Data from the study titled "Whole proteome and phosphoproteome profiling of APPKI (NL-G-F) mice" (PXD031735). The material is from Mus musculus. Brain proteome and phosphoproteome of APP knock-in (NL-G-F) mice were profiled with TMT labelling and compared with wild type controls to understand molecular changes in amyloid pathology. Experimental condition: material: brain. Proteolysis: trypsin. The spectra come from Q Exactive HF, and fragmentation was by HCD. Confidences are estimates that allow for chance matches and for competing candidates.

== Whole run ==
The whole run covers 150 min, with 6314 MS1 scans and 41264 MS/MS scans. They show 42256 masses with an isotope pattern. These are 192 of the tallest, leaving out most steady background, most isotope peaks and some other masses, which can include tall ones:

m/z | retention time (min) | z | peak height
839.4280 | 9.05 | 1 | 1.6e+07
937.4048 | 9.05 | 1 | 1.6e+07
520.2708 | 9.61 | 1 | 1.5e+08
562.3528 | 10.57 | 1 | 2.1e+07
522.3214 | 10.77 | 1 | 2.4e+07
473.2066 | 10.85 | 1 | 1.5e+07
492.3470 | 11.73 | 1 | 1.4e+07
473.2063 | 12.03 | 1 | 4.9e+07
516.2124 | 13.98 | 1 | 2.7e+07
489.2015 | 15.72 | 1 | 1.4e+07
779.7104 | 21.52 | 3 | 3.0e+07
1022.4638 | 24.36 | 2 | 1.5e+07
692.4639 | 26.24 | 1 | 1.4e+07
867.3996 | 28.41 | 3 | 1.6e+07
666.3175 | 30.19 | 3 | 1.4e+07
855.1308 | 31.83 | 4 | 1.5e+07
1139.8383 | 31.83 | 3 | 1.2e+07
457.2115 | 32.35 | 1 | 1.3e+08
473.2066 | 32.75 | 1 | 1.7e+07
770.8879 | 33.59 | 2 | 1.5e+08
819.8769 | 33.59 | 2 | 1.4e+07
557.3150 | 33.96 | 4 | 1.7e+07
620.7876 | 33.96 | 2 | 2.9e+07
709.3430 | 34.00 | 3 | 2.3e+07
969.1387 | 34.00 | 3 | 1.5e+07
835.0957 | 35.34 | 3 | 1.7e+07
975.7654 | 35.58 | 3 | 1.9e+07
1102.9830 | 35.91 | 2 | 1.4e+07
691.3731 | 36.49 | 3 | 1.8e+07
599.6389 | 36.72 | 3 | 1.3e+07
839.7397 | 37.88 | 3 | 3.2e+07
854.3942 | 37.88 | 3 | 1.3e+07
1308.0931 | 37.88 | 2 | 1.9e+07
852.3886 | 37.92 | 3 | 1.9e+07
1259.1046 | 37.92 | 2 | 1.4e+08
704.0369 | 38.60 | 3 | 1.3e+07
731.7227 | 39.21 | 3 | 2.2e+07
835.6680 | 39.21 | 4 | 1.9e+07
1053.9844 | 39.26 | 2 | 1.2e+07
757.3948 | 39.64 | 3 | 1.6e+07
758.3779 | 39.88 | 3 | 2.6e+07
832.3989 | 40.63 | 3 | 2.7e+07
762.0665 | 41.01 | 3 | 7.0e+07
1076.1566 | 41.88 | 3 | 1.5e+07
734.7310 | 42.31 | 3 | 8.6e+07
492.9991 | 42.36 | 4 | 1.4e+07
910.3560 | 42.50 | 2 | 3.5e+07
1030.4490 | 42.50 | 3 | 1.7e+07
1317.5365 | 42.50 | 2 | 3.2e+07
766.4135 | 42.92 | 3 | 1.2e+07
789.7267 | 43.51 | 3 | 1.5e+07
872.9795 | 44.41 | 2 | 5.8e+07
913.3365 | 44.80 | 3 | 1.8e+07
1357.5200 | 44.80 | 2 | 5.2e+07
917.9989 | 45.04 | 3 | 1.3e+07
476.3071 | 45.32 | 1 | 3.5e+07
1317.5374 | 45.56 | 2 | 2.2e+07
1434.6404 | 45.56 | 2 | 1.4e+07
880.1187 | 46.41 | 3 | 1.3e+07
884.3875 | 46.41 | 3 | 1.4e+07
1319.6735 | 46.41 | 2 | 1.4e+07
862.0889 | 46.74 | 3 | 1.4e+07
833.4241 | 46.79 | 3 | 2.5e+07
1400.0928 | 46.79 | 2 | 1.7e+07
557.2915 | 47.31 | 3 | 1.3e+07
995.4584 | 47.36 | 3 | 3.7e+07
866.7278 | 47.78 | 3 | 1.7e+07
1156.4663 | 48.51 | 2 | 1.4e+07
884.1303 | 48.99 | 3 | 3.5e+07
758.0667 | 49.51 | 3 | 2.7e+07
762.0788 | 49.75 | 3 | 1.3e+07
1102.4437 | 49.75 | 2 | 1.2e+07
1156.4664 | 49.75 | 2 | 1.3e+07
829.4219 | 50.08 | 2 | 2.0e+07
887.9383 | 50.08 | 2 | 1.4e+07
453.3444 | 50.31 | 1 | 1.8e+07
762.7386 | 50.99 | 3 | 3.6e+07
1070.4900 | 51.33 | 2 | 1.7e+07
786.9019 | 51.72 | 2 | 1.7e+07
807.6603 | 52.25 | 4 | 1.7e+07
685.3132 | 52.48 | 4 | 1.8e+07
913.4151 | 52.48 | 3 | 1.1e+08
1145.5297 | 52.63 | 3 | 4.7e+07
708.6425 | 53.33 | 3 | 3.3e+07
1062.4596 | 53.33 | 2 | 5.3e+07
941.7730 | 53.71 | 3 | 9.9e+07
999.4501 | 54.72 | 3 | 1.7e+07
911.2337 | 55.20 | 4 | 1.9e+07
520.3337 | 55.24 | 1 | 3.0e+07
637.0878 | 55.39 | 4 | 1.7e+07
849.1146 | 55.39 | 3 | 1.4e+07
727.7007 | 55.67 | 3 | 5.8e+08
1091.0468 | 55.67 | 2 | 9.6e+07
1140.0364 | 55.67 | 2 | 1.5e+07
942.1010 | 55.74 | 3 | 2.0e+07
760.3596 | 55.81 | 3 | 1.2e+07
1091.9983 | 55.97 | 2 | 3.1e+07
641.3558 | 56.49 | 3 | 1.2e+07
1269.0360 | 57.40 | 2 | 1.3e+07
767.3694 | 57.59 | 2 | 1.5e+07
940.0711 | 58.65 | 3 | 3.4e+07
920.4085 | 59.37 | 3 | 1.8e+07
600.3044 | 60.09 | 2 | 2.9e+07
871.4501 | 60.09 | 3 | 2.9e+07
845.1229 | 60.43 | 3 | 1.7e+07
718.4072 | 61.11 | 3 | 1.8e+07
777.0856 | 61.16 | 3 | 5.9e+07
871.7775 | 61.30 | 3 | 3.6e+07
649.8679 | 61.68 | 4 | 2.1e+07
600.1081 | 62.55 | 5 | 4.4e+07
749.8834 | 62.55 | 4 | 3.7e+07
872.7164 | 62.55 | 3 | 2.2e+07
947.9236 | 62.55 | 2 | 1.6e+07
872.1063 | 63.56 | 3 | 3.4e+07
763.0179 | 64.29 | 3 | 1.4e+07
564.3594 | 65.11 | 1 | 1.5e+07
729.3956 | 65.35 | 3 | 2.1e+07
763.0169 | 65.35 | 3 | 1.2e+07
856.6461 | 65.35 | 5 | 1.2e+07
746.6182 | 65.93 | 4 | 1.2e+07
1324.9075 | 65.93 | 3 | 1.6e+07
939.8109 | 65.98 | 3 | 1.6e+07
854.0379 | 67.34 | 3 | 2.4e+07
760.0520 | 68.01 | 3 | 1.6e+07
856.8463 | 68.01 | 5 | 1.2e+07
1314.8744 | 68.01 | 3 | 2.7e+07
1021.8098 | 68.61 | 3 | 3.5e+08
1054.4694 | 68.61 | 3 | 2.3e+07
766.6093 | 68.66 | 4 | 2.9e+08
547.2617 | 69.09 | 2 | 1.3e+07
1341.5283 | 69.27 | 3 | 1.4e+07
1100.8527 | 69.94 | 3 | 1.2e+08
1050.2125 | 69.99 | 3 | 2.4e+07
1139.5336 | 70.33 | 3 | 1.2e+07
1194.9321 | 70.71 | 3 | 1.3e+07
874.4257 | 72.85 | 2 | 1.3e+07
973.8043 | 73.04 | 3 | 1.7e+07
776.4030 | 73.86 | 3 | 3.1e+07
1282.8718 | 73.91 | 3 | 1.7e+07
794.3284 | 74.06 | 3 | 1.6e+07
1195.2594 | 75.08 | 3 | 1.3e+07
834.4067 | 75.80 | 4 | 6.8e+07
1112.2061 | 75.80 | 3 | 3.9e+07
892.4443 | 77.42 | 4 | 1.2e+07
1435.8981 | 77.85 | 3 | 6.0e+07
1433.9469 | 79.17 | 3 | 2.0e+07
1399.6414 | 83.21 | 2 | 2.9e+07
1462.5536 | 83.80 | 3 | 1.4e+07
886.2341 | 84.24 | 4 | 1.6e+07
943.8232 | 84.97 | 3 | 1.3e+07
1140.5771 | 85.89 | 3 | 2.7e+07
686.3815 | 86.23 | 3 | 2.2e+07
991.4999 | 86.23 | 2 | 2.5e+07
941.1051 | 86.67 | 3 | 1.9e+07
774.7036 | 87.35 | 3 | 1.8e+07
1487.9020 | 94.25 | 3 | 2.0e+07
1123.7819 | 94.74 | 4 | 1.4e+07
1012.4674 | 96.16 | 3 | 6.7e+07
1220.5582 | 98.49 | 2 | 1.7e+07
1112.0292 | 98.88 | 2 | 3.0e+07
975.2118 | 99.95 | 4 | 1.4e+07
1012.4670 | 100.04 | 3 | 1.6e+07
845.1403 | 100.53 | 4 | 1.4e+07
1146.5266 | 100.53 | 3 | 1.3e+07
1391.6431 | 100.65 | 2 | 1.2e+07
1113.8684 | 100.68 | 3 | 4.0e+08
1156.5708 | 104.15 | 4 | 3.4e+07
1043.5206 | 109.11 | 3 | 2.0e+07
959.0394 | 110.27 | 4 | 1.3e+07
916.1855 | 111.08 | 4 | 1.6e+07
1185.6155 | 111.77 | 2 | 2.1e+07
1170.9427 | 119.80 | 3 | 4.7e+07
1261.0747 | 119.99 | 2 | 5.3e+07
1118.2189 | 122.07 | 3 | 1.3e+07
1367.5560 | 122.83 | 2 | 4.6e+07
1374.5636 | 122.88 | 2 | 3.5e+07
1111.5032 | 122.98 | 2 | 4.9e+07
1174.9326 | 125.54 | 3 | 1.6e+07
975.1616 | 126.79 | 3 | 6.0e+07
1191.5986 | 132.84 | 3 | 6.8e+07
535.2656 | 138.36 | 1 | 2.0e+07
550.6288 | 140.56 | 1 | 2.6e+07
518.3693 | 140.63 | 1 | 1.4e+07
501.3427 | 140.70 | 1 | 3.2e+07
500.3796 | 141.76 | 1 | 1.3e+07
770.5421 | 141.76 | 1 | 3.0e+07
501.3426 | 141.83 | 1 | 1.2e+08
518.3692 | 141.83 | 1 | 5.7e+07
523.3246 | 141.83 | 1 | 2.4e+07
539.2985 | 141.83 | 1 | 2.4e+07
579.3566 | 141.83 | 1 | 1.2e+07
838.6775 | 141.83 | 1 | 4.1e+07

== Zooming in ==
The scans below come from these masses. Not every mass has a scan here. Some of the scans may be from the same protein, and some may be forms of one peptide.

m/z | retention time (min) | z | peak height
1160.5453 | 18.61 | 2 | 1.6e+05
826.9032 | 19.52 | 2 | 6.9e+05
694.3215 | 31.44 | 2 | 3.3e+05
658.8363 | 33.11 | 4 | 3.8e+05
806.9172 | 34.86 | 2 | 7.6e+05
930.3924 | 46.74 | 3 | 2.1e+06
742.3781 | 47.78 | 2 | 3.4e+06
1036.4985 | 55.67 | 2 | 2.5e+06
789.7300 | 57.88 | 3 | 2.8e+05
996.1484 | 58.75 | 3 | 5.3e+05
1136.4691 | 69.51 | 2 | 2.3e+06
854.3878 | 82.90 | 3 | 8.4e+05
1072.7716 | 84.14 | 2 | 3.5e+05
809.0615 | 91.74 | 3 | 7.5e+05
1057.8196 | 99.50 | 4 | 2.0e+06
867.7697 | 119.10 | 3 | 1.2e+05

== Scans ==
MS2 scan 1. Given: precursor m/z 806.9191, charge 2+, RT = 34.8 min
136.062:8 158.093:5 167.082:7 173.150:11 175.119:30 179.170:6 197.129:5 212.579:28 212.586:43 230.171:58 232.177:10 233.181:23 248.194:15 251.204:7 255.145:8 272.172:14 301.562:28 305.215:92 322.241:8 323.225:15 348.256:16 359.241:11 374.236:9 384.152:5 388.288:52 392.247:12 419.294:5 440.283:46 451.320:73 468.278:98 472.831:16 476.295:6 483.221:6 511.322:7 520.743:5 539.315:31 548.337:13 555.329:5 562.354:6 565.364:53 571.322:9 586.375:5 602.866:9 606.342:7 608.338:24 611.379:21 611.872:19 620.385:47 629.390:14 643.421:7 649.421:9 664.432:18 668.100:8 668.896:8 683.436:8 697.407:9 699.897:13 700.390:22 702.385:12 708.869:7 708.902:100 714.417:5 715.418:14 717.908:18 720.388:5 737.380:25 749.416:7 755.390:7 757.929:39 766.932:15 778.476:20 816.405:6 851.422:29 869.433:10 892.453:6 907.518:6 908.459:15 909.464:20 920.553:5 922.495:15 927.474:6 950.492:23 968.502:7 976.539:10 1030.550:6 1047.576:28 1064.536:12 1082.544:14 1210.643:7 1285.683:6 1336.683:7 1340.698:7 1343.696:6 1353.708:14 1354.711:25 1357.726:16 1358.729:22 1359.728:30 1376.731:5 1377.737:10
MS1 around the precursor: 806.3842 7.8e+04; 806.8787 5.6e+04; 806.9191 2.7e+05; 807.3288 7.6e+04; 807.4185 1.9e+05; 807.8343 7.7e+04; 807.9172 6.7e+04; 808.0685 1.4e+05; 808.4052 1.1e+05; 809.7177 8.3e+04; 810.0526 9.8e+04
Call: [TMTpro]-YAS[Phospho]ENVNK[TMTpro] 0.99
From: Ras-related protein Rab-1A (Rab1a, P62821) (or a close relative)
Peak identities: b1 = 468.278 | cleaved tag = 305.215 | y1 = 451.320 | y2 = 565.364 | a1 = 440.283 | p-H3PO4(2+) = 757.929 | b2 = 539.315 | b5-H3PO4 = 851.422 | y7-H3PO4 = 1047.576 | b4-H3PO4 = 737.380 | b3-H3PO4 = 608.338 | b6-H3PO4 = 950.492 | y4 = 778.476 | y3 = 664.432 | y2-NH3 = 548.337 | b7-H3PO4 = 1064.536 | y6-H3PO4 = 976.539 | a2 = 511.322 | y5 = 907.518

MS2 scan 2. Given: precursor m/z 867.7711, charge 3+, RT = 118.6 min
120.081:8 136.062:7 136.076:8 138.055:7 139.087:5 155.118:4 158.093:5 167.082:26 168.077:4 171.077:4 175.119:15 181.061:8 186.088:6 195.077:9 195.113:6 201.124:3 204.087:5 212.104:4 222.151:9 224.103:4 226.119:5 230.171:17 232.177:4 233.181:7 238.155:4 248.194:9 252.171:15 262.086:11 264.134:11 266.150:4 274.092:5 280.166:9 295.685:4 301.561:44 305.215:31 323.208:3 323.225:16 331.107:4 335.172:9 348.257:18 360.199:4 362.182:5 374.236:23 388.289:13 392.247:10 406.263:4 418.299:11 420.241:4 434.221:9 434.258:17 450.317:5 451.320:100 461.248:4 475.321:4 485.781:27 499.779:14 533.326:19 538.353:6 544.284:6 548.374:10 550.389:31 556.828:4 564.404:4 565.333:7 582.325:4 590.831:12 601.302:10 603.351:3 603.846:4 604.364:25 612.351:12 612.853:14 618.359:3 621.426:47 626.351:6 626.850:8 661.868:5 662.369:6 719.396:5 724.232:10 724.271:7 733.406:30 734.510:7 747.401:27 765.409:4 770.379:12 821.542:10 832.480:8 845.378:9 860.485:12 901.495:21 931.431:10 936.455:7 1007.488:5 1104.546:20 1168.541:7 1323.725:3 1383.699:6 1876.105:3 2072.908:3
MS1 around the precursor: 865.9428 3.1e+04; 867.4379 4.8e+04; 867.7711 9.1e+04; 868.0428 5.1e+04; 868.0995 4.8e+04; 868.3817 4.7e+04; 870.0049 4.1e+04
Call: [TMTpro]-EVAEVS[Phospho]PLS[Phospho]AANM[Oxidation]SIAVK[TMTpro] selected as M+1 0.98
From: Voltage-dependent P/Q-type calcium channel subunit alpha-1A (Cacna1a, P97445)
Peak identities: y1 = 451.320 | y3 = 621.426 | cleaved tag = 305.215 | y2 = 550.389 | b4 = 733.406 | b3 = 604.364 | b6-H3PO4 = 901.495 | b2 = 533.326 | b1 = 434.258 | y9(2+) = 612.853 | y5 = 821.542 | b5 = 832.480 | y4 = 734.510 | y9-H2O(2+) = 603.846 | a1 = 406.263

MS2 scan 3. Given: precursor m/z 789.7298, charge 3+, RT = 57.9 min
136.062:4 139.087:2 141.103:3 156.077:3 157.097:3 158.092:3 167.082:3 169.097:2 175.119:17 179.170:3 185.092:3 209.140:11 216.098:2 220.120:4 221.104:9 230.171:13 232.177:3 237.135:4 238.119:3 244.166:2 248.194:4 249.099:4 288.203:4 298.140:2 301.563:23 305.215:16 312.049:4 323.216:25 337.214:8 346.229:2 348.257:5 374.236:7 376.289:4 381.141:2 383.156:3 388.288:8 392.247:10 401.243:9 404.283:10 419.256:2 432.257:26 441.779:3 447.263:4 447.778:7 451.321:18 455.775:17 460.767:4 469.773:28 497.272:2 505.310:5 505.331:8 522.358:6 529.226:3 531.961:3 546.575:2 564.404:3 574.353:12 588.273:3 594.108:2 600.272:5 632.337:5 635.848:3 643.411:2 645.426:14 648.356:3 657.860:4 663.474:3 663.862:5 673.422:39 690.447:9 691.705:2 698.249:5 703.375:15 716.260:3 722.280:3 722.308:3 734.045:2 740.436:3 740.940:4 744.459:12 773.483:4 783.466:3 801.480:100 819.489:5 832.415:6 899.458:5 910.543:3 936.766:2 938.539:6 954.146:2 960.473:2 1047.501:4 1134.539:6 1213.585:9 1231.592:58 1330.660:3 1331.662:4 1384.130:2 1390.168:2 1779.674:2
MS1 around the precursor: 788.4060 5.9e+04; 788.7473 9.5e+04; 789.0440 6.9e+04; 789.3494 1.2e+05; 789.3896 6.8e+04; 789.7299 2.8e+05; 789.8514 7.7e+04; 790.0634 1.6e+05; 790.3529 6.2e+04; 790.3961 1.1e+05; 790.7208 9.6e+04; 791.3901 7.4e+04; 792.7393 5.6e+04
Call: [TMTpro]-SLS[Phospho]VQHVPSSQEAAEGSIR selected as M+1 0.99
From: Neuronal acetylcholine receptor subunit alpha-4 (Chrna4, O70174)
Peak identities: b5-H3PO4 = 801.480 | y12 = 1231.592 | b4-H3PO4 = 673.422 | b6-H3PO4(2+) = 469.773 | y4 = 432.257 | y1 = 175.119 | cleaved tag = 305.215 | y7 = 703.375 | b3-H3PO4 = 574.353 | int. HV-CO = 209.140 | b1 = 392.247 | y12-H2O = 1213.585 | b2 = 505.331 | y8 = 832.415 | y11 = 1134.539 | b6-H3PO4 = 938.539 | y6 = 632.337 | b5 = 899.458 | y2 = 288.203 | int. HV = 237.135 | y10 = 1047.501 | y13 M+1 = 1331.662 | int. PSSQE = 529.226 | int. PS = 185.092 | y1-NH3 = 158.092 | int. PS-H2O = 167.082 | int. PS-CO = 157.097 | y13 = 1330.660 | int. SQ = 216.098 | y9 = 960.473

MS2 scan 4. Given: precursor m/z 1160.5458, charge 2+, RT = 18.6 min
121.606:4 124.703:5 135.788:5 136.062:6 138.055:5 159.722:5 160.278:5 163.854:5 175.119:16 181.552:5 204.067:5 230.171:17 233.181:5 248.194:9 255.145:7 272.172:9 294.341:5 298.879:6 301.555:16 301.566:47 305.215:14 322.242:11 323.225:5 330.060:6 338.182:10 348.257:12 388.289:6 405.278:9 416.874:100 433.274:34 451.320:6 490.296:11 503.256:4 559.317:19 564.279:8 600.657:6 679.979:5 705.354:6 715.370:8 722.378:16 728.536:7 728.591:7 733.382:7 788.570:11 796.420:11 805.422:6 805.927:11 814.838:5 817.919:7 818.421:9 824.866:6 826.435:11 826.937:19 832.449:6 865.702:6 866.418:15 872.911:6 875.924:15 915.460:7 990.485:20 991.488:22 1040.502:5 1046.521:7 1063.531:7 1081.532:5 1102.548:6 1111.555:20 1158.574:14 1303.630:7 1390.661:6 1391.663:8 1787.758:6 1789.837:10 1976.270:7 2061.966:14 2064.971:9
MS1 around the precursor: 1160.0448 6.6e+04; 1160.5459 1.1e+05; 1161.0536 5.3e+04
Call: [TMTpro]-QGS[Phospho]SSVSGSPAPSTSGTSTPR selected as M+1 0.75 or [TMTpro]-QGSS[Phospho]SVSGSPAPSTSGTSTPR selected as M+1 0.05 or [TMTpro]-QGSSS[Phospho]VSGSPAPSTSGTSTPR selected as M+1 0.05 or [TMTpro]-QGSSSVSGS[Phospho]PAPSTSGTSTPR selected as M+1 0.05
From: Voltage-dependent P/Q-type calcium channel subunit alpha-1A (Cacna1a, P97445)
Peak identities (best match): b1 = 433.274 | y10 M+1 = 991.488 | y10 = 990.485 | b3-H3PO4 = 559.317 | y1 = 175.119 | y19-H3PO4(2+) = 866.418 | cleaved tag = 305.215 | y12 = 1158.574 | b2 = 490.296 | a1 = 405.278 | y2 = 272.172 | y2-NH3 = 255.145 | b5-H3PO4 = 733.382 | b9-H3PO4 = 1063.531 | b6-H3PO4 = 832.449 | y7 = 705.354

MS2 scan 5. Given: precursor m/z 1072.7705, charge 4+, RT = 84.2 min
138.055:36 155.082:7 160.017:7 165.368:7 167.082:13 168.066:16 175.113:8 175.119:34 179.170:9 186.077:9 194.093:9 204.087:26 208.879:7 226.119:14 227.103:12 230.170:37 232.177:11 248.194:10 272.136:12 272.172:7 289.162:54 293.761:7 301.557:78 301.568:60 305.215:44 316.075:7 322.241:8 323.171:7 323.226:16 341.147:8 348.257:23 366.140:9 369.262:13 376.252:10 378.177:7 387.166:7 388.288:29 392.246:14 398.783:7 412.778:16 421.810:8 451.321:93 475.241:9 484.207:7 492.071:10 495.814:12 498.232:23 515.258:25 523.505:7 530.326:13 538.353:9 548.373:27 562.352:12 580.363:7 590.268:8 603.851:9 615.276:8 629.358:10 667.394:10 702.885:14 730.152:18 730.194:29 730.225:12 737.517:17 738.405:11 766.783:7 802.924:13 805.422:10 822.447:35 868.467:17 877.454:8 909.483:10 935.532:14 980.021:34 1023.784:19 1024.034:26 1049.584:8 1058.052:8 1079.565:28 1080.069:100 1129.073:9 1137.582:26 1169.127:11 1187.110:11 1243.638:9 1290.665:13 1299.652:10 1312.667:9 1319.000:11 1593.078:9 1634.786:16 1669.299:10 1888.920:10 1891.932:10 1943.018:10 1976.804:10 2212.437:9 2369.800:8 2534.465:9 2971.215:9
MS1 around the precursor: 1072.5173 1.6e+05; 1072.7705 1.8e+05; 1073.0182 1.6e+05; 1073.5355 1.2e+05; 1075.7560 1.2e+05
Call: [TMTpro]-K[TMTpro]SPS[Phospho]SES[Phospho]EAENVDAQPQSTVRPEEIPPIPENR selected as M+2 0.50 or [TMTpro]-K[TMTpro]S[Phospho]PSSES[Phospho]EAENVDAQPQSTVRPEEIPPIPENR selected as M+2 0.15 or [TMTpro]-K[TMTpro]SPS[Phospho]S[Phospho]ESEAENVDAQPQSTVRPEEIPPIPENR selected as M+2 0.10 or [TMTpro]-K[TMTpro]SPSS[Phospho]ES[Phospho]EAENVDAQPQSTVRPEEIPPIPENR selected as M+2 0.05 or another sequence or form 0.20
From: Peptidyl-prolyl cis-trans isomerase G (Ppig, A2AR02)
Peak identities (best match): y19(2+) M+1 = 1080.069 | y2 = 289.162 | cleaved tag = 305.215 | y7 = 822.447 | y17(2+) = 980.021 | y1 = 175.119 | y19(2+) = 1079.565 | y4 = 515.258 | y4-NH3 = 498.232 | b1 = 737.517 | b2(2+) = 412.778 | y8 = 935.532 | y11 = 1290.665 | b1(2+) = 369.262 | y2-NH3 = 272.136 | b4-H3PO4(2+) = 495.814 | y23-NH3(2+) = 1299.652 | y7-NH3 = 805.422 | b6-H3PO4(2+) = 603.851 | y22(2+) = 1243.638 | int. PEN = 341.147

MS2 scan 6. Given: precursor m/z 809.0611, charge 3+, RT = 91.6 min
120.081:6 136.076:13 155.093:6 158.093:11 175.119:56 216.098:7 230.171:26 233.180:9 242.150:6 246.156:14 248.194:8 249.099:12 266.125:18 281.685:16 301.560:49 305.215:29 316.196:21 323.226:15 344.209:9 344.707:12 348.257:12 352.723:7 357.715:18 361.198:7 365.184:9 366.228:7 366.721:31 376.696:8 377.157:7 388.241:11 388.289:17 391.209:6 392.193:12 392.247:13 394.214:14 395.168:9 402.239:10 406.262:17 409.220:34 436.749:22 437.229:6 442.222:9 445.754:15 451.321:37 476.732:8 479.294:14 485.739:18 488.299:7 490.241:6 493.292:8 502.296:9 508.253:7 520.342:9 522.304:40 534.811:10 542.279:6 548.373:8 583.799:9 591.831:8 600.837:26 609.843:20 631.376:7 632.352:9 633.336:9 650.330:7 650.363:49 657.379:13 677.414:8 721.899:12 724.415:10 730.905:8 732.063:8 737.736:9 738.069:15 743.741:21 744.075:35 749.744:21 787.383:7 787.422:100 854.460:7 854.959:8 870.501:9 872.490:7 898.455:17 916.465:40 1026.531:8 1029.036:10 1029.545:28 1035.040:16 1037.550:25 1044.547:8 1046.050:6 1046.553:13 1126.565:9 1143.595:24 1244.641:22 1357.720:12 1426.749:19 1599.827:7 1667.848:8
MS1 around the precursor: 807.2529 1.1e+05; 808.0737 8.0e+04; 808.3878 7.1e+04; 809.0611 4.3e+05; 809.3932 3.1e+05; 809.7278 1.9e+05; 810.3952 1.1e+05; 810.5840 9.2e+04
Call: [TMTpro]-TRS[Phospho]TAS[Phospho]LTNLEHQIYAR 0.95
From: Vacuolar protein sorting 13D (Vps13d, B1ART2)
Peak identities: y6 = 787.422 | y1 = 175.119 | y5 = 650.363 | y4 = 522.304 | y7 = 916.465 | y3 = 409.220 | b4-H3PO4(2+) = 366.721 | cleaved tag = 305.215 | y8 = 1029.545 | y9 = 1143.595 | y10 = 1244.641 | b3-H3PO4(2+) = 316.196 | y12-H3PO4 = 1426.749 | b6-H3PO4(2+) = 485.739 | int. HQ = 266.125 | b1 = 406.262 | y7-H2O = 898.455 | b2(2+) = 281.685 | y2 = 246.156 | y6(2+) = 394.214 | Imm-Y = 136.076 | y11 = 1357.720 | y3-NH3 = 392.193 | y1-NH3 = 158.093 | b5-H3PO4(2+) = 402.239 | b3(2+) = 365.184 | b5-H2O(2+) = 442.222 | y9-NH3 = 1126.565 | y5-NH3 = 633.336 | int. EHQ = 395.168 | int. LEHQ = 508.253 | int. EHQ-H2O = 377.157 | int. TN = 216.098 | int. QI = 242.150 | b7-H3PO4(2+) = 542.279 | y3-H2O = 391.209

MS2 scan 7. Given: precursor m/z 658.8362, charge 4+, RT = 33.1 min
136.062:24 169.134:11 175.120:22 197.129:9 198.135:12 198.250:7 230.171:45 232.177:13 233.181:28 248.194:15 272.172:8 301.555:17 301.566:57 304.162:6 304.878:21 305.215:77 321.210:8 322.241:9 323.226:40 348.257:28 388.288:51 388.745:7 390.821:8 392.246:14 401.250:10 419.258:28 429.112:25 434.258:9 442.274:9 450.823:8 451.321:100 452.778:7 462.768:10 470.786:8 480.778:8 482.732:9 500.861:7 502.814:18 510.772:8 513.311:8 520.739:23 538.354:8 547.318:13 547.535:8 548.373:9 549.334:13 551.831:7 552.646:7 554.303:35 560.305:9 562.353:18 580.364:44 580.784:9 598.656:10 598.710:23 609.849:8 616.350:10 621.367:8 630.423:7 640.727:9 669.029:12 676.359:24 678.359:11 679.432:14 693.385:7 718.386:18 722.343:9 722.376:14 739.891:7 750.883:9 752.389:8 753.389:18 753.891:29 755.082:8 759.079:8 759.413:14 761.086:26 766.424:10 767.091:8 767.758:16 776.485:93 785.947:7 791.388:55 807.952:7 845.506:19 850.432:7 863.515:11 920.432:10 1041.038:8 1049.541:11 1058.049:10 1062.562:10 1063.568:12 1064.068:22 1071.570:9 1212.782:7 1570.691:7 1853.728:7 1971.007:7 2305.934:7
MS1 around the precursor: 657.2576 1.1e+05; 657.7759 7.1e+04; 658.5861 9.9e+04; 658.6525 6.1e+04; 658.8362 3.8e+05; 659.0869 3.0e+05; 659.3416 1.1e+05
Call: [TMTpro]-NQEDEK[TMTpro]T[Phospho]RS[Phospho]PVEK[TMTpro] 0.99
From: Peptidyl-prolyl cis-trans isomerase G (Ppig, A2AR02)
Peak identities: y1 = 451.321 | y4 = 776.485 | cleaved tag = 305.215 | b4 = 791.388 | y2 = 580.364 | b1 = 419.258 | b3 = 676.359 | y5-H3PO4 = 845.506 | b7-H3PO4(2+) = 718.386 | y2-H2O = 562.353 | y3 = 679.432 | b2 = 547.318 | b5 = 920.432 | y4(2+) = 388.745

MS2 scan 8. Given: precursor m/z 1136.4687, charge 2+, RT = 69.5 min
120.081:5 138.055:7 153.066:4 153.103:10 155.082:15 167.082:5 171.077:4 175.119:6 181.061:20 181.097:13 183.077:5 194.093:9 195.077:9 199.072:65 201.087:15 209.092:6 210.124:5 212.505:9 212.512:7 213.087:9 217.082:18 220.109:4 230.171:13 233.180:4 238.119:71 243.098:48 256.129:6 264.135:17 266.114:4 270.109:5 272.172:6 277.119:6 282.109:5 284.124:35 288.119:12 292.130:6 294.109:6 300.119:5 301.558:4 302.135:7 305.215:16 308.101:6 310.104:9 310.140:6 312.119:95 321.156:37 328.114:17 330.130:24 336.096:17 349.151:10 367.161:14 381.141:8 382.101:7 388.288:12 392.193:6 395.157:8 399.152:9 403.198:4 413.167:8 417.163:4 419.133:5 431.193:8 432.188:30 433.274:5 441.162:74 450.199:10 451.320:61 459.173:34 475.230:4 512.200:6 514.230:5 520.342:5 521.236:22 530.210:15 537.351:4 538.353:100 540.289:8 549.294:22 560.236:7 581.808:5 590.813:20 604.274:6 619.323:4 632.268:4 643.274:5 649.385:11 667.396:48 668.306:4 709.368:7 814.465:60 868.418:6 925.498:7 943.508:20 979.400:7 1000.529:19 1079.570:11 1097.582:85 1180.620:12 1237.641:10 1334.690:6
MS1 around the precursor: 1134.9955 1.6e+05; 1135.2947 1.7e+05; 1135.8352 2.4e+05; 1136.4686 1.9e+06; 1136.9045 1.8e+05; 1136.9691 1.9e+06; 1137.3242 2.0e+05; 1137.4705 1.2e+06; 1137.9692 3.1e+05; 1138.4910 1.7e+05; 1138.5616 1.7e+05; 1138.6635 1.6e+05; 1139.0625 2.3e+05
Call: [Acetyl]-AESEAET[Phospho]PGT[Phospho]PGEFESK[TMTpro] 0.99
From: Sulfotransferase 4A1 (Sult4a1, P63046)
Peak identities: y2 = 538.353 | b3-H2O = 312.119 | y7 = 1097.582 | b4-H2O = 441.162 | int. ES-H2O = 199.072 | y1 = 451.320 | y4 = 814.465 | b2 = 243.098 | y3 = 667.396 | int. PGE = 284.124 | b4 = 459.173 | b3 = 330.130 | y8-H3PO4(2+) = 590.813 | y5 = 943.508 | y6 = 1000.529 | int. ES = 217.082 | int. T[Phospho]PG = 336.096 | cleaved tag = 305.215 | int. EA = 201.087 | b5 = 530.210 | int. PG = 155.082 | int. SEA = 288.119 | y8-H3PO4 = 1180.620 | y3-H2O = 649.385 | y7-H2O = 1079.570 | y9-H3PO4 = 1237.641 | int. PGEF = 431.193 | y5-H2O = 925.498 | int. AET[Phospho] = 382.101 | int. PGEFE = 560.236 | a3 = 302.135 | b5-H2O = 512.200 | int. EF = 277.119 | y10-H3PO4 = 1334.690 | int. EA-H2O = 183.077 | int. SEA-H2O = 270.109 | Imm-F = 120.081 | y2-H2O = 520.342 | int. PGE-H2O = 266.114 | y9-H3PO4(2+) = 619.323 | y9(2+) = 668.306 | int. ESEA = 417.163

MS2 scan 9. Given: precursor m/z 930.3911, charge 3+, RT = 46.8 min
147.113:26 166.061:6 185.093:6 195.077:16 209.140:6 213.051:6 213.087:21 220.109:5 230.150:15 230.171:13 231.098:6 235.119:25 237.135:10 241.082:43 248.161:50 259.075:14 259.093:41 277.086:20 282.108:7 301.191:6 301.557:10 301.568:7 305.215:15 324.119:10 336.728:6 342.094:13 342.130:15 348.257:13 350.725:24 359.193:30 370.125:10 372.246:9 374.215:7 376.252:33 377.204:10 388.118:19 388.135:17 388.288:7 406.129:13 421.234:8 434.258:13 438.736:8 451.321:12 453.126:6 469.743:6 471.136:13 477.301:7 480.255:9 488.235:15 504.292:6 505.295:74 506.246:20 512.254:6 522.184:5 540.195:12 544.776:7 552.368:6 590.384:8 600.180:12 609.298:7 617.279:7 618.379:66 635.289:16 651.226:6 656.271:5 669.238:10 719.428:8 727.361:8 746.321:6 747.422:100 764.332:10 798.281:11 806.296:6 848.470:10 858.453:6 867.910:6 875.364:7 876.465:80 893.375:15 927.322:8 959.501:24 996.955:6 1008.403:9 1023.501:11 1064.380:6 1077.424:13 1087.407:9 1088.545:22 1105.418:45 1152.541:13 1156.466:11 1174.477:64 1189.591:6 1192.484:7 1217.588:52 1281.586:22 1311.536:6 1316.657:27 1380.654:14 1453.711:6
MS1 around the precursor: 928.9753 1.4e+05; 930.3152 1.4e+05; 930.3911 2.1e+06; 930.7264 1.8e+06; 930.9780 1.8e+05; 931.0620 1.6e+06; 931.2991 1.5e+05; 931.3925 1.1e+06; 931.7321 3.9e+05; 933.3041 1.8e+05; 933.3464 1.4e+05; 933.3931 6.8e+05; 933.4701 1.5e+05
Call: unidentified

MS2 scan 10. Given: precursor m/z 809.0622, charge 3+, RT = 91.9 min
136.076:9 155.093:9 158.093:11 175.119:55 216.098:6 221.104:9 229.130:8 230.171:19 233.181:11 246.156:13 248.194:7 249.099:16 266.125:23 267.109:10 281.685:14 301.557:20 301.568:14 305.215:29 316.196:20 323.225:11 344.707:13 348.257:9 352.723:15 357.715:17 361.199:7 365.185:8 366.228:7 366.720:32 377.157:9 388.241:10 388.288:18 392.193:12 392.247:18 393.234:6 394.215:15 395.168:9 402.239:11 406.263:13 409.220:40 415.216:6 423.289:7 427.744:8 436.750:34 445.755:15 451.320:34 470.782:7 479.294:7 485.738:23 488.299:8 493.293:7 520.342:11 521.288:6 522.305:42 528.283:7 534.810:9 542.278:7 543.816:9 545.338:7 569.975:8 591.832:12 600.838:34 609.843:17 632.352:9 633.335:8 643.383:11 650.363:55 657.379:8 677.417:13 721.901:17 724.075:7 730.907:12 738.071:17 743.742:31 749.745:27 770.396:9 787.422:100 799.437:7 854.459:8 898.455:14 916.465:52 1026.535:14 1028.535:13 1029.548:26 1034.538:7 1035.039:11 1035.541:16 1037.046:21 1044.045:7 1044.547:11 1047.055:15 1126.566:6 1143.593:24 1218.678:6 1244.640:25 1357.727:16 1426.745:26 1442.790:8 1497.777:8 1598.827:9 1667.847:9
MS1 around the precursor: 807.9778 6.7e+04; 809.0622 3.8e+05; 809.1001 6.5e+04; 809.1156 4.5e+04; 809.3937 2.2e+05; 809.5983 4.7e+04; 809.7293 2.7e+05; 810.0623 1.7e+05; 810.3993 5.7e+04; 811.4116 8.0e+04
Same precursor as scan 6 and at about the same time. Recurring here: that scan's y5, y6, y6(2+), y7, y8, y9, y10 and y11.
Call: [TMTpro]-TRS[Phospho]TAS[Phospho]LTNLEHQIYAR 0.98
From: Vacuolar protein sorting 13D (Vps13d, B1ART2)
Peak identities: y6 = 787.422 | y1 = 175.119 | y5 = 650.363 | y7 = 916.465 | y4 = 522.305 | y3 = 409.220 | b4-H3PO4(2+) = 366.720 | cleaved tag = 305.215 | y8 = 1029.548 | y12-H3PO4 = 1426.745 | y10 = 1244.640 | y9 = 1143.593 | int. HQ = 266.125 | b6-H3PO4(2+) = 485.738 | b3-H3PO4(2+) = 316.196 | y11 = 1357.727 | int. EH-H2O = 249.099 | y6(2+) = 394.215 | y7-H2O = 898.455 | b2(2+) = 281.685 | b1 = 406.263 | y2 = 246.156 | y3-NH3 = 392.193 | b5-H3PO4(2+) = 402.239 | y1-NH3 = 158.093 | int. EH = 267.109 | Imm-Y = 136.076 | y6-NH3 = 770.396 | int. EHQ = 395.168 | int. EHQ-H2O = 377.157 | y14-H3PO4 = 1598.827 | b3(2+) = 365.185 | y2-NH3 = 229.130 | y13-H3PO4 = 1497.777 | y5-NH3 = 633.335 | b2-NH3 = 545.338 | b7-H3PO4(2+) = 542.278 | y9-NH3 = 1126.566 | int. TN = 216.098

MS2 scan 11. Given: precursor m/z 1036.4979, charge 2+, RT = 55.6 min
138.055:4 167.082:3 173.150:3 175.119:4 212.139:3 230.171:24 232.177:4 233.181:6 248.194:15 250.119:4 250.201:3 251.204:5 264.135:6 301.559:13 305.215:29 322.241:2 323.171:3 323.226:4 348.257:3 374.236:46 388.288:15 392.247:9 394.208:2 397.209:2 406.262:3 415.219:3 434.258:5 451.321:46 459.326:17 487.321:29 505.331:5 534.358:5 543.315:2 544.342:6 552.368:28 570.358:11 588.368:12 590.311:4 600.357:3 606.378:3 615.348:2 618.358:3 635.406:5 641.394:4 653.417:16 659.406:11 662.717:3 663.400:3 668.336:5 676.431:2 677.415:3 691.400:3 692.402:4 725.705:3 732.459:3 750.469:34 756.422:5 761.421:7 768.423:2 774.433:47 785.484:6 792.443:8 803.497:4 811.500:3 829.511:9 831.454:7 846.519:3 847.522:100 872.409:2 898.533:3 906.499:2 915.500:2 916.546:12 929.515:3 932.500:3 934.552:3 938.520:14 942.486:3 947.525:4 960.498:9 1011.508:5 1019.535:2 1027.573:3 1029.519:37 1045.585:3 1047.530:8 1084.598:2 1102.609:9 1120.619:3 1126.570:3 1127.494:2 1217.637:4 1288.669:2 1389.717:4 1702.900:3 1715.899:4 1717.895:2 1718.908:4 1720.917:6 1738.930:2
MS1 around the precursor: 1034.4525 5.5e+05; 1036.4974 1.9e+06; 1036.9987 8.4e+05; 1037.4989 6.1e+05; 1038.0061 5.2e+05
Call: [TMTpro]-S[Phospho]ITADGES[Phospho]PPTTK[TMTpro] 0.55 or [TMTpro]-SIT[Phospho]ADGES[Phospho]PPTTK[TMTpro] 0.45
From: Voltage-dependent L-type calcium channel subunit alpha-1C (Cacna1c, Q01815)
Peak identities (best match): y5 = 847.522 | b5-H3PO4 = 774.433 | y1 = 451.321 | y4 = 750.469 | cleaved tag = 305.215 | b2-H3PO4 = 487.321 | y2 = 552.368 | y3 = 653.417 | b3-H3PO4 = 588.368 | y6-H3PO4 = 916.546 | b4-H3PO4 = 659.406 | y5-H2O = 829.511 | b7-H3PO4 = 960.498 | y8-H3PO4 = 1102.609 | b6-H3PO4 = 831.454 | y3-H2O = 635.406 | b3-H2O = 668.336 | y2-H2O = 534.358 | y9-H3PO4 = 1217.637 | y11-H3PO4 = 1389.717 | y4-H2O = 732.459 | y7-H3PO4 = 1045.585 | y10-H3PO4 = 1288.669 | b5 = 872.409 | int. PPTT = 397.209 | b8-H3PO4 = 1127.494

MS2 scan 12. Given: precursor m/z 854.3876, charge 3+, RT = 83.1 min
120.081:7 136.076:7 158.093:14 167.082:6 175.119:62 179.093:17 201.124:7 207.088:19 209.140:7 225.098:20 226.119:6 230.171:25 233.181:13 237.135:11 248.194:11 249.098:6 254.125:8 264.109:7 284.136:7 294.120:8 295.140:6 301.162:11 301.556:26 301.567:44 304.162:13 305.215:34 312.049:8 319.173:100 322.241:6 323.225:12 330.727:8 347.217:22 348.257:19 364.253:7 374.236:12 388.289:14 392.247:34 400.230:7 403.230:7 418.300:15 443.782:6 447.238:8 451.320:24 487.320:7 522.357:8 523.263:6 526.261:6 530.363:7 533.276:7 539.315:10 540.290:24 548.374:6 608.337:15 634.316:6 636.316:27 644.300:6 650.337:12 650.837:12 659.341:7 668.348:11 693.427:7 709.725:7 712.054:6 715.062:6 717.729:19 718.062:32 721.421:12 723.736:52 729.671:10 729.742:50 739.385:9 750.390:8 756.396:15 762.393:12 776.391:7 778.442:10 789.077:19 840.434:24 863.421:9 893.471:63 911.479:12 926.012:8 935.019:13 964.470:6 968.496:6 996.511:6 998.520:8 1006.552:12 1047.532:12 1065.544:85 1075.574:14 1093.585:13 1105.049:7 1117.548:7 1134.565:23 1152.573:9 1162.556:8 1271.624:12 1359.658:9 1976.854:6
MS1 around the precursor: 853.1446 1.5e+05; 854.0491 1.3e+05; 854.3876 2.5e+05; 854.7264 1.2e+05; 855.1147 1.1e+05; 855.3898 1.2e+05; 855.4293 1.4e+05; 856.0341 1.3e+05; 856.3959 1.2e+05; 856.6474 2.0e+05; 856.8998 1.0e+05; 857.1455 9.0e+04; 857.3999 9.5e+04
Call: [TMTpro]-SFS[Phospho]LGDLSHS[Phospho]PQTAQHVER selected as M+1 0.90
From: Coiled-coil domain-containing protein 177 (Ccdc177, Q3UHB8)
Peak identities: y9 = 1065.544 | b6-H3PO4 = 893.471 | y1 = 175.119 | cleaved tag = 305.215 | b1 = 392.247 | y11-H3PO4(2+) = 636.316 | y4 = 540.290 | y7 = 840.434 | y10-H3PO4 = 1134.565 | b3-H3PO4 = 608.337 | y1-NH3 = 158.093 | b8-H3PO4 = 1093.585 | y2 = 304.162 | y11-H3PO4 = 1271.624 | y9-H2O = 1047.532 | b4-H3PO4 = 721.421 | y5-H2O = 650.337 | b7-H3PO4 = 1006.552 | y5 = 668.348 | b2 = 539.315 | b5-H3PO4 = 778.442 | y6 = 739.385 | Imm-F = 120.081 | y3 = 403.230 | a1 = 364.253 | y9(2+) = 533.276 | y4-NH3 = 523.263 | y8 = 968.496 | int. PQTAQ = 526.261

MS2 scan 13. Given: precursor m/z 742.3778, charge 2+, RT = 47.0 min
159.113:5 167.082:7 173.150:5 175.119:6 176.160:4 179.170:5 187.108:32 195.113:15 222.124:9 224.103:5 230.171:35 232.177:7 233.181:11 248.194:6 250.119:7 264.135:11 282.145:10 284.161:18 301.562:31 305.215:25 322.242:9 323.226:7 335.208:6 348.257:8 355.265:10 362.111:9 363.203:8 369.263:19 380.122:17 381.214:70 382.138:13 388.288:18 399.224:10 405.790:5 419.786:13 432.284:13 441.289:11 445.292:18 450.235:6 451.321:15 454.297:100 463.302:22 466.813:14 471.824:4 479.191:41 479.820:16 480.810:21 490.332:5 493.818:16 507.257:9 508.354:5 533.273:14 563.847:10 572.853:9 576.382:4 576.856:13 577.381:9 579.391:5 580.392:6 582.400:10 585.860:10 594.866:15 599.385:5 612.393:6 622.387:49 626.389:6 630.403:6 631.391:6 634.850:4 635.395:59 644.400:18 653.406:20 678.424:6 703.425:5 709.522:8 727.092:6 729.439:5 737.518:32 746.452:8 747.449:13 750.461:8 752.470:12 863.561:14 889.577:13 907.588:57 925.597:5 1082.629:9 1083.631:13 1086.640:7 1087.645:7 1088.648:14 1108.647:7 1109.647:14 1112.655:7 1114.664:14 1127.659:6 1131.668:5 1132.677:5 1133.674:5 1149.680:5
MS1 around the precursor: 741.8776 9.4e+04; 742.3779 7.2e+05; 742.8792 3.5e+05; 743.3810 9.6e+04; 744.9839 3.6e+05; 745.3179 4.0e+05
Call: [TMTpro]-K[TMTpro]TS[Phospho]PPS[Phospho]V 0.99
From: Puromycin-sensitive aminopeptidase (Npepps, Q11011)
Peak identities: y4-H3PO4 = 381.214 | b3-H3PO4 = 907.588 | y4 = 479.191 | y2-H3PO4 = 187.108 | b1 = 737.518 | cleaved tag = 305.215 | y3-H3PO4 = 284.161 | y3 = 382.138 | a1 = 709.522 | b6-H3PO4(2+) = 634.850

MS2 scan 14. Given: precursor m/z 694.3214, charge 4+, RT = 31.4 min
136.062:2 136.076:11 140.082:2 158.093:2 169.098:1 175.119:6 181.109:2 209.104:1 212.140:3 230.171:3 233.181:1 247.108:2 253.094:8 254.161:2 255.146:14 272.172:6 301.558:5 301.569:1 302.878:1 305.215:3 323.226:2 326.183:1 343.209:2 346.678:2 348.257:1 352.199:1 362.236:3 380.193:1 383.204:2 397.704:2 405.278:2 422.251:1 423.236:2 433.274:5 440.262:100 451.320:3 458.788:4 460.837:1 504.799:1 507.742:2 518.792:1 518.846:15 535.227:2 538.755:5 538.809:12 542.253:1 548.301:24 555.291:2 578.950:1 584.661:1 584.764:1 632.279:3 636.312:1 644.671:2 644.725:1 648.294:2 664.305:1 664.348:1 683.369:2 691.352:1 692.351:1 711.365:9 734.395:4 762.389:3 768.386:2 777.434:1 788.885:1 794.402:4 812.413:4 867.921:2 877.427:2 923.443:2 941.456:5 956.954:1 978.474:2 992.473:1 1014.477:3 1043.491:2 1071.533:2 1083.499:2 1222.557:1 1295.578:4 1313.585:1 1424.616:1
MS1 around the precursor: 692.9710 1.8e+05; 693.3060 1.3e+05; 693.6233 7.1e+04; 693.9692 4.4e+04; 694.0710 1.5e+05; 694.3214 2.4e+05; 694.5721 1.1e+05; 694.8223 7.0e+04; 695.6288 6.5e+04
Call: [TMTpro]-GADYTEPDS[Phospho]PREPPGGAHDPAPR selected as M+1 0.99
From: Voltage-dependent P/Q-type calcium channel subunit alpha-1A (Cacna1a, P97445)
Peak identities: y4 = 440.262 | b3 = 548.301 | y2-NH3 = 255.146 | Imm-Y = 136.076 | b4 = 711.365 | int. HD = 253.094 | y1 = 175.119 | y2 = 272.172 | b6 = 941.456 | b2 = 433.274 | b5 = 812.413 | b5-H2O = 794.402 | cleaved tag = 305.215 | b1 = 362.236 | y5 = 555.291 | y2-H2O = 254.161 | y6(2+) = 346.678 | y9 = 877.427 | y1-NH3 = 158.093 | y17-H3PO4(2+) = 867.921 | y4-NH3 = 423.236 | int. PGGAHD = 535.227 | int. PRE = 383.204 | int. AH-CO = 181.109 | a4 = 683.369 | y11 = 1071.533 | y3 = 343.209 | b6-H2O = 923.443 | a2 = 405.278 | y6 = 692.351 | y3-NH3 = 326.183 | int. PA = 169.098 | b17-H3PO4(2+) = 992.473 | int. PPGGA = 380.193 | b16-H3PO4(2+) = 956.954 | b9-H3PO4 = 1222.557 | int. AH = 209.104 | y4-H2O = 422.251

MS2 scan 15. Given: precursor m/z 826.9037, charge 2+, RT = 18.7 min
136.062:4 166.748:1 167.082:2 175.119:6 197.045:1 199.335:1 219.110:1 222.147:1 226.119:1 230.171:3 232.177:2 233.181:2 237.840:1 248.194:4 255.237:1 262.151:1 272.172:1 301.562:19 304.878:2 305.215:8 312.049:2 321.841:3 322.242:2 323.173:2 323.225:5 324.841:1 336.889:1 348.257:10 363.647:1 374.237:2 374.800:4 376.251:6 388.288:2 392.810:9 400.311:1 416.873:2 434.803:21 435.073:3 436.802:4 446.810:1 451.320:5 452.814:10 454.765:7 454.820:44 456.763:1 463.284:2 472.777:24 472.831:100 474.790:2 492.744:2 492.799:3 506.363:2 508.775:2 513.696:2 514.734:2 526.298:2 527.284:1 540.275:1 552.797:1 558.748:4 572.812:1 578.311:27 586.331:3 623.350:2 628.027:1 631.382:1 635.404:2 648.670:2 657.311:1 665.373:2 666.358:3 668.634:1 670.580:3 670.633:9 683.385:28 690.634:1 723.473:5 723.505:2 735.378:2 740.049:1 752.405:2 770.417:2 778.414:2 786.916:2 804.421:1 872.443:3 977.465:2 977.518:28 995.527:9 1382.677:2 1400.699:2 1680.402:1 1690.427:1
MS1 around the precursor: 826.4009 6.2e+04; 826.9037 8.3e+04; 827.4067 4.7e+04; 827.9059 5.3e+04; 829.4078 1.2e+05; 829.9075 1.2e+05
Call: [TMTpro]-ASDPQS[Phospho]PPQVSR 0.99
From: Serine/threonine-protein kinase TAO1 (Taok1, Q5F2E8)
Peak identities: y6 = 683.385 | y9-H3PO4 = 977.518 | b3 = 578.311 | a1 = 348.257 | cleaved tag = 305.215 | b1 = 376.251 | y1 = 175.119 | y6-NH3 = 666.358 | y5 = 586.331 | b6-H3PO4 = 872.443 | b2 = 463.284 | int. PPQ = 323.173 | y6-H2O = 665.373 | y7-H3PO4 = 752.405 | y2 = 262.151

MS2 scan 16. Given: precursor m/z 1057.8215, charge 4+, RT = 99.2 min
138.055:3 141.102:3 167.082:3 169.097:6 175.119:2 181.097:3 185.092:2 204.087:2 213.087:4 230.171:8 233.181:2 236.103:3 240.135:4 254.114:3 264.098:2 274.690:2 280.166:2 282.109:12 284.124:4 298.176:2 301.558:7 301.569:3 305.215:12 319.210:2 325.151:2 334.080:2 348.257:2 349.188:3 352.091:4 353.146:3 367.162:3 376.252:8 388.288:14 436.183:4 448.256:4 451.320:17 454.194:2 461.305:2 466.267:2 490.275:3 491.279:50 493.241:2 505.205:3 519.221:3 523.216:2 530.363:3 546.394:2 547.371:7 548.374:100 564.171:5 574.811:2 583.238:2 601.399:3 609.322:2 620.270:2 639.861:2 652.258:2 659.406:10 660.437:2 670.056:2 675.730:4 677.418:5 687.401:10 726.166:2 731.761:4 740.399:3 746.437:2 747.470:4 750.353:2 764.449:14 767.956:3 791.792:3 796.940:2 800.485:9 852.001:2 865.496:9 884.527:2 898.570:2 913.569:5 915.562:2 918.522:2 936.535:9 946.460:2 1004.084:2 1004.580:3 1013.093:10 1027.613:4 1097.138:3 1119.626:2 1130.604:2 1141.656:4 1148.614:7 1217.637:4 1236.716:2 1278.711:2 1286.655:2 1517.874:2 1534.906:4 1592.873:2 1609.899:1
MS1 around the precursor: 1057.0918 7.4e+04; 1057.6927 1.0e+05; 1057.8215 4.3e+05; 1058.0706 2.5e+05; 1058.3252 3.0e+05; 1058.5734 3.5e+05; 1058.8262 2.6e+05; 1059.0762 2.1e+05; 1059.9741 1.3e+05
Call: [TMTpro]-ADPVLLNNHSNLK[TMTpro]PAPTVPAAPSS[Phospho]PDATSEPK[TMTpro] 0.95
From: Cell cycle exit and neuronal differentiation protein 1 (Cend1, Q9JKC6)
Peak identities: y2 = 548.374 | b2 = 491.279 | y1 = 451.320 | y4 = 764.449 | cleaved tag = 305.215 | y3-H2O = 659.406 | b4 = 687.401 | b13(2+) = 1013.093 | b5 = 800.485 | y6 = 936.535 | y5 = 865.496 | b1 = 376.252 | y8 = 1148.614 | int. PA = 169.097 | b6 = 913.569 | int. PSS[Phospho]PD = 564.171 | y3 = 677.418 | int. SNLK[TMTpro] = 747.470 | b13(3+) = 675.730 | b8 = 1141.656 | int. DP = 213.087 | int. PSS[Phospho] = 352.091 | int. PAA = 240.135 | int. PDA = 284.124 | b7 = 1027.613 | b15(3+) = 731.761 | y9-H3PO4 = 1217.637 | int. PA-CO = 141.102 | b15(2+) = 1097.138 | b11(2+) = 740.399 | y2-H2O = 530.363 | int. PS-H2O = 167.082 | int. K[TMTpro]PA = 601.399 | b13-NH3(2+) = 1004.580 | b12(2+) = 796.940 | a1 = 348.257 | b9(2+) = 639.861 | int. PAPTV = 466.267 | y2(2+) = 274.690 | int. PTV-H2O = 280.166 | b12 = 1592.873 | int. PSS[Phospho]-H2O = 334.080 | y11(2+) = 750.353 | y6-H2O = 918.522 | int. PS = 185.092 | int. NLK[TMTpro] = 660.437 | y8-H2O = 1130.604 | int. PTV = 298.176 | y8(2+) = 574.811 | y9-H3PO4(2+) = 609.322 | y4-H2O = 746.437 | b13-H2O(2+) = 1004.084 | int. LK[TMTpro] = 546.394 | b18-H2O(2+) = 1236.716 | b9 = 1278.711

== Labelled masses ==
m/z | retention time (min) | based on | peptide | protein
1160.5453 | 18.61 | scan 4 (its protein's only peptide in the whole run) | [TMTpro]-QGS[Phospho]SSVSGSPAPSTSGTSTPR selected as M+1 (site uncertain) | Cacna1a (rests on one peptide)
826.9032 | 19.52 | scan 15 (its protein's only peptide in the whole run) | [TMTpro]-ASDPQS[Phospho]PPQVSR | Taok1 (rests on one peptide)
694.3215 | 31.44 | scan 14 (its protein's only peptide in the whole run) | [TMTpro]-GADYTEPDS[Phospho]PREPPGGAHDPAPR selected as M+1 | Cacna1a (rests on one peptide)
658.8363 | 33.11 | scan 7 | [TMTpro]-NQEDEK[TMTpro]T[Phospho]RS[Phospho]PVEK[TMTpro] | Ppig
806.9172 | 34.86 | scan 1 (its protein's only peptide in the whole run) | [TMTpro]-YAS[Phospho]ENVNK[TMTpro] | Rab1a (or a close relative) (rests on one peptide)
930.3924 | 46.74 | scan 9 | not assigned | -
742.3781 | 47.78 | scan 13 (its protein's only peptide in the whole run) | [TMTpro]-K[TMTpro]TS[Phospho]PPS[Phospho]V | Npepps (rests on one peptide)
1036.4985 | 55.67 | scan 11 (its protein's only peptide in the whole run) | [TMTpro]-S[Phospho]ITADGES[Phospho]PPTTK[TMTpro] (site uncertain) | Cacna1c (rests on one peptide)
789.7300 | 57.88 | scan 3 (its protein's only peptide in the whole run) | [TMTpro]-SLS[Phospho]VQHVPSSQEAAEGSIR selected as M+1 | Chrna4 (rests on one peptide)
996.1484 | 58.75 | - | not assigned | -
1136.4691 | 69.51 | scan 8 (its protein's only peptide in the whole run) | [Acetyl]-AESEAET[Phospho]PGT[Phospho]PGEFESK[TMTpro] | Sult4a1 (rests on one peptide)
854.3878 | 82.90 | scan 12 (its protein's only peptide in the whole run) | [TMTpro]-SFS[Phospho]LGDLSHS[Phospho]PQTAQHVER selected as M+1 | Ccdc177 (rests on one peptide)
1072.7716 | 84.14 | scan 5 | [TMTpro]-K[TMTpro]SPS[Phospho]SES[Phospho]EAENVDAQPQSTVRPEEIPPIPENR selected as M+2 (site uncertain) | Ppig
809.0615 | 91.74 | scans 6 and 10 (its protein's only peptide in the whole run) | [TMTpro]-TRS[Phospho]TAS[Phospho]LTNLEHQIYAR | Vps13d (rests on one peptide)
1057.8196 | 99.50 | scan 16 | [TMTpro]-ADPVLLNNHSNLK[TMTpro]PAPTVPAAPSS[Phospho]PDATSEPK[TMTpro] | Cend1
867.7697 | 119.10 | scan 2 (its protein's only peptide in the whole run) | [TMTpro]-EVAEVS[Phospho]PLS[Phospho]AANM[Oxidation]SIAVK[TMTpro] selected as M+1 | Cacna1a (rests on one peptide)

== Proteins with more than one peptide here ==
- Scans 2, 4 and 14: 3 peptides of Voltage-dependent P/Q-type calcium channel subunit alpha-1A (Cacna1a, P97445). These scans cover residues 747-764, 2212-2232 and 2295-2317 of its 2368 residues.
- Scans 5 and 7: 2 peptides of Peptidyl-prolyl cis-trans isomerase G (Ppig, A2AR02). These scans cover residues 251-282 and 706-718 of its 752 residues.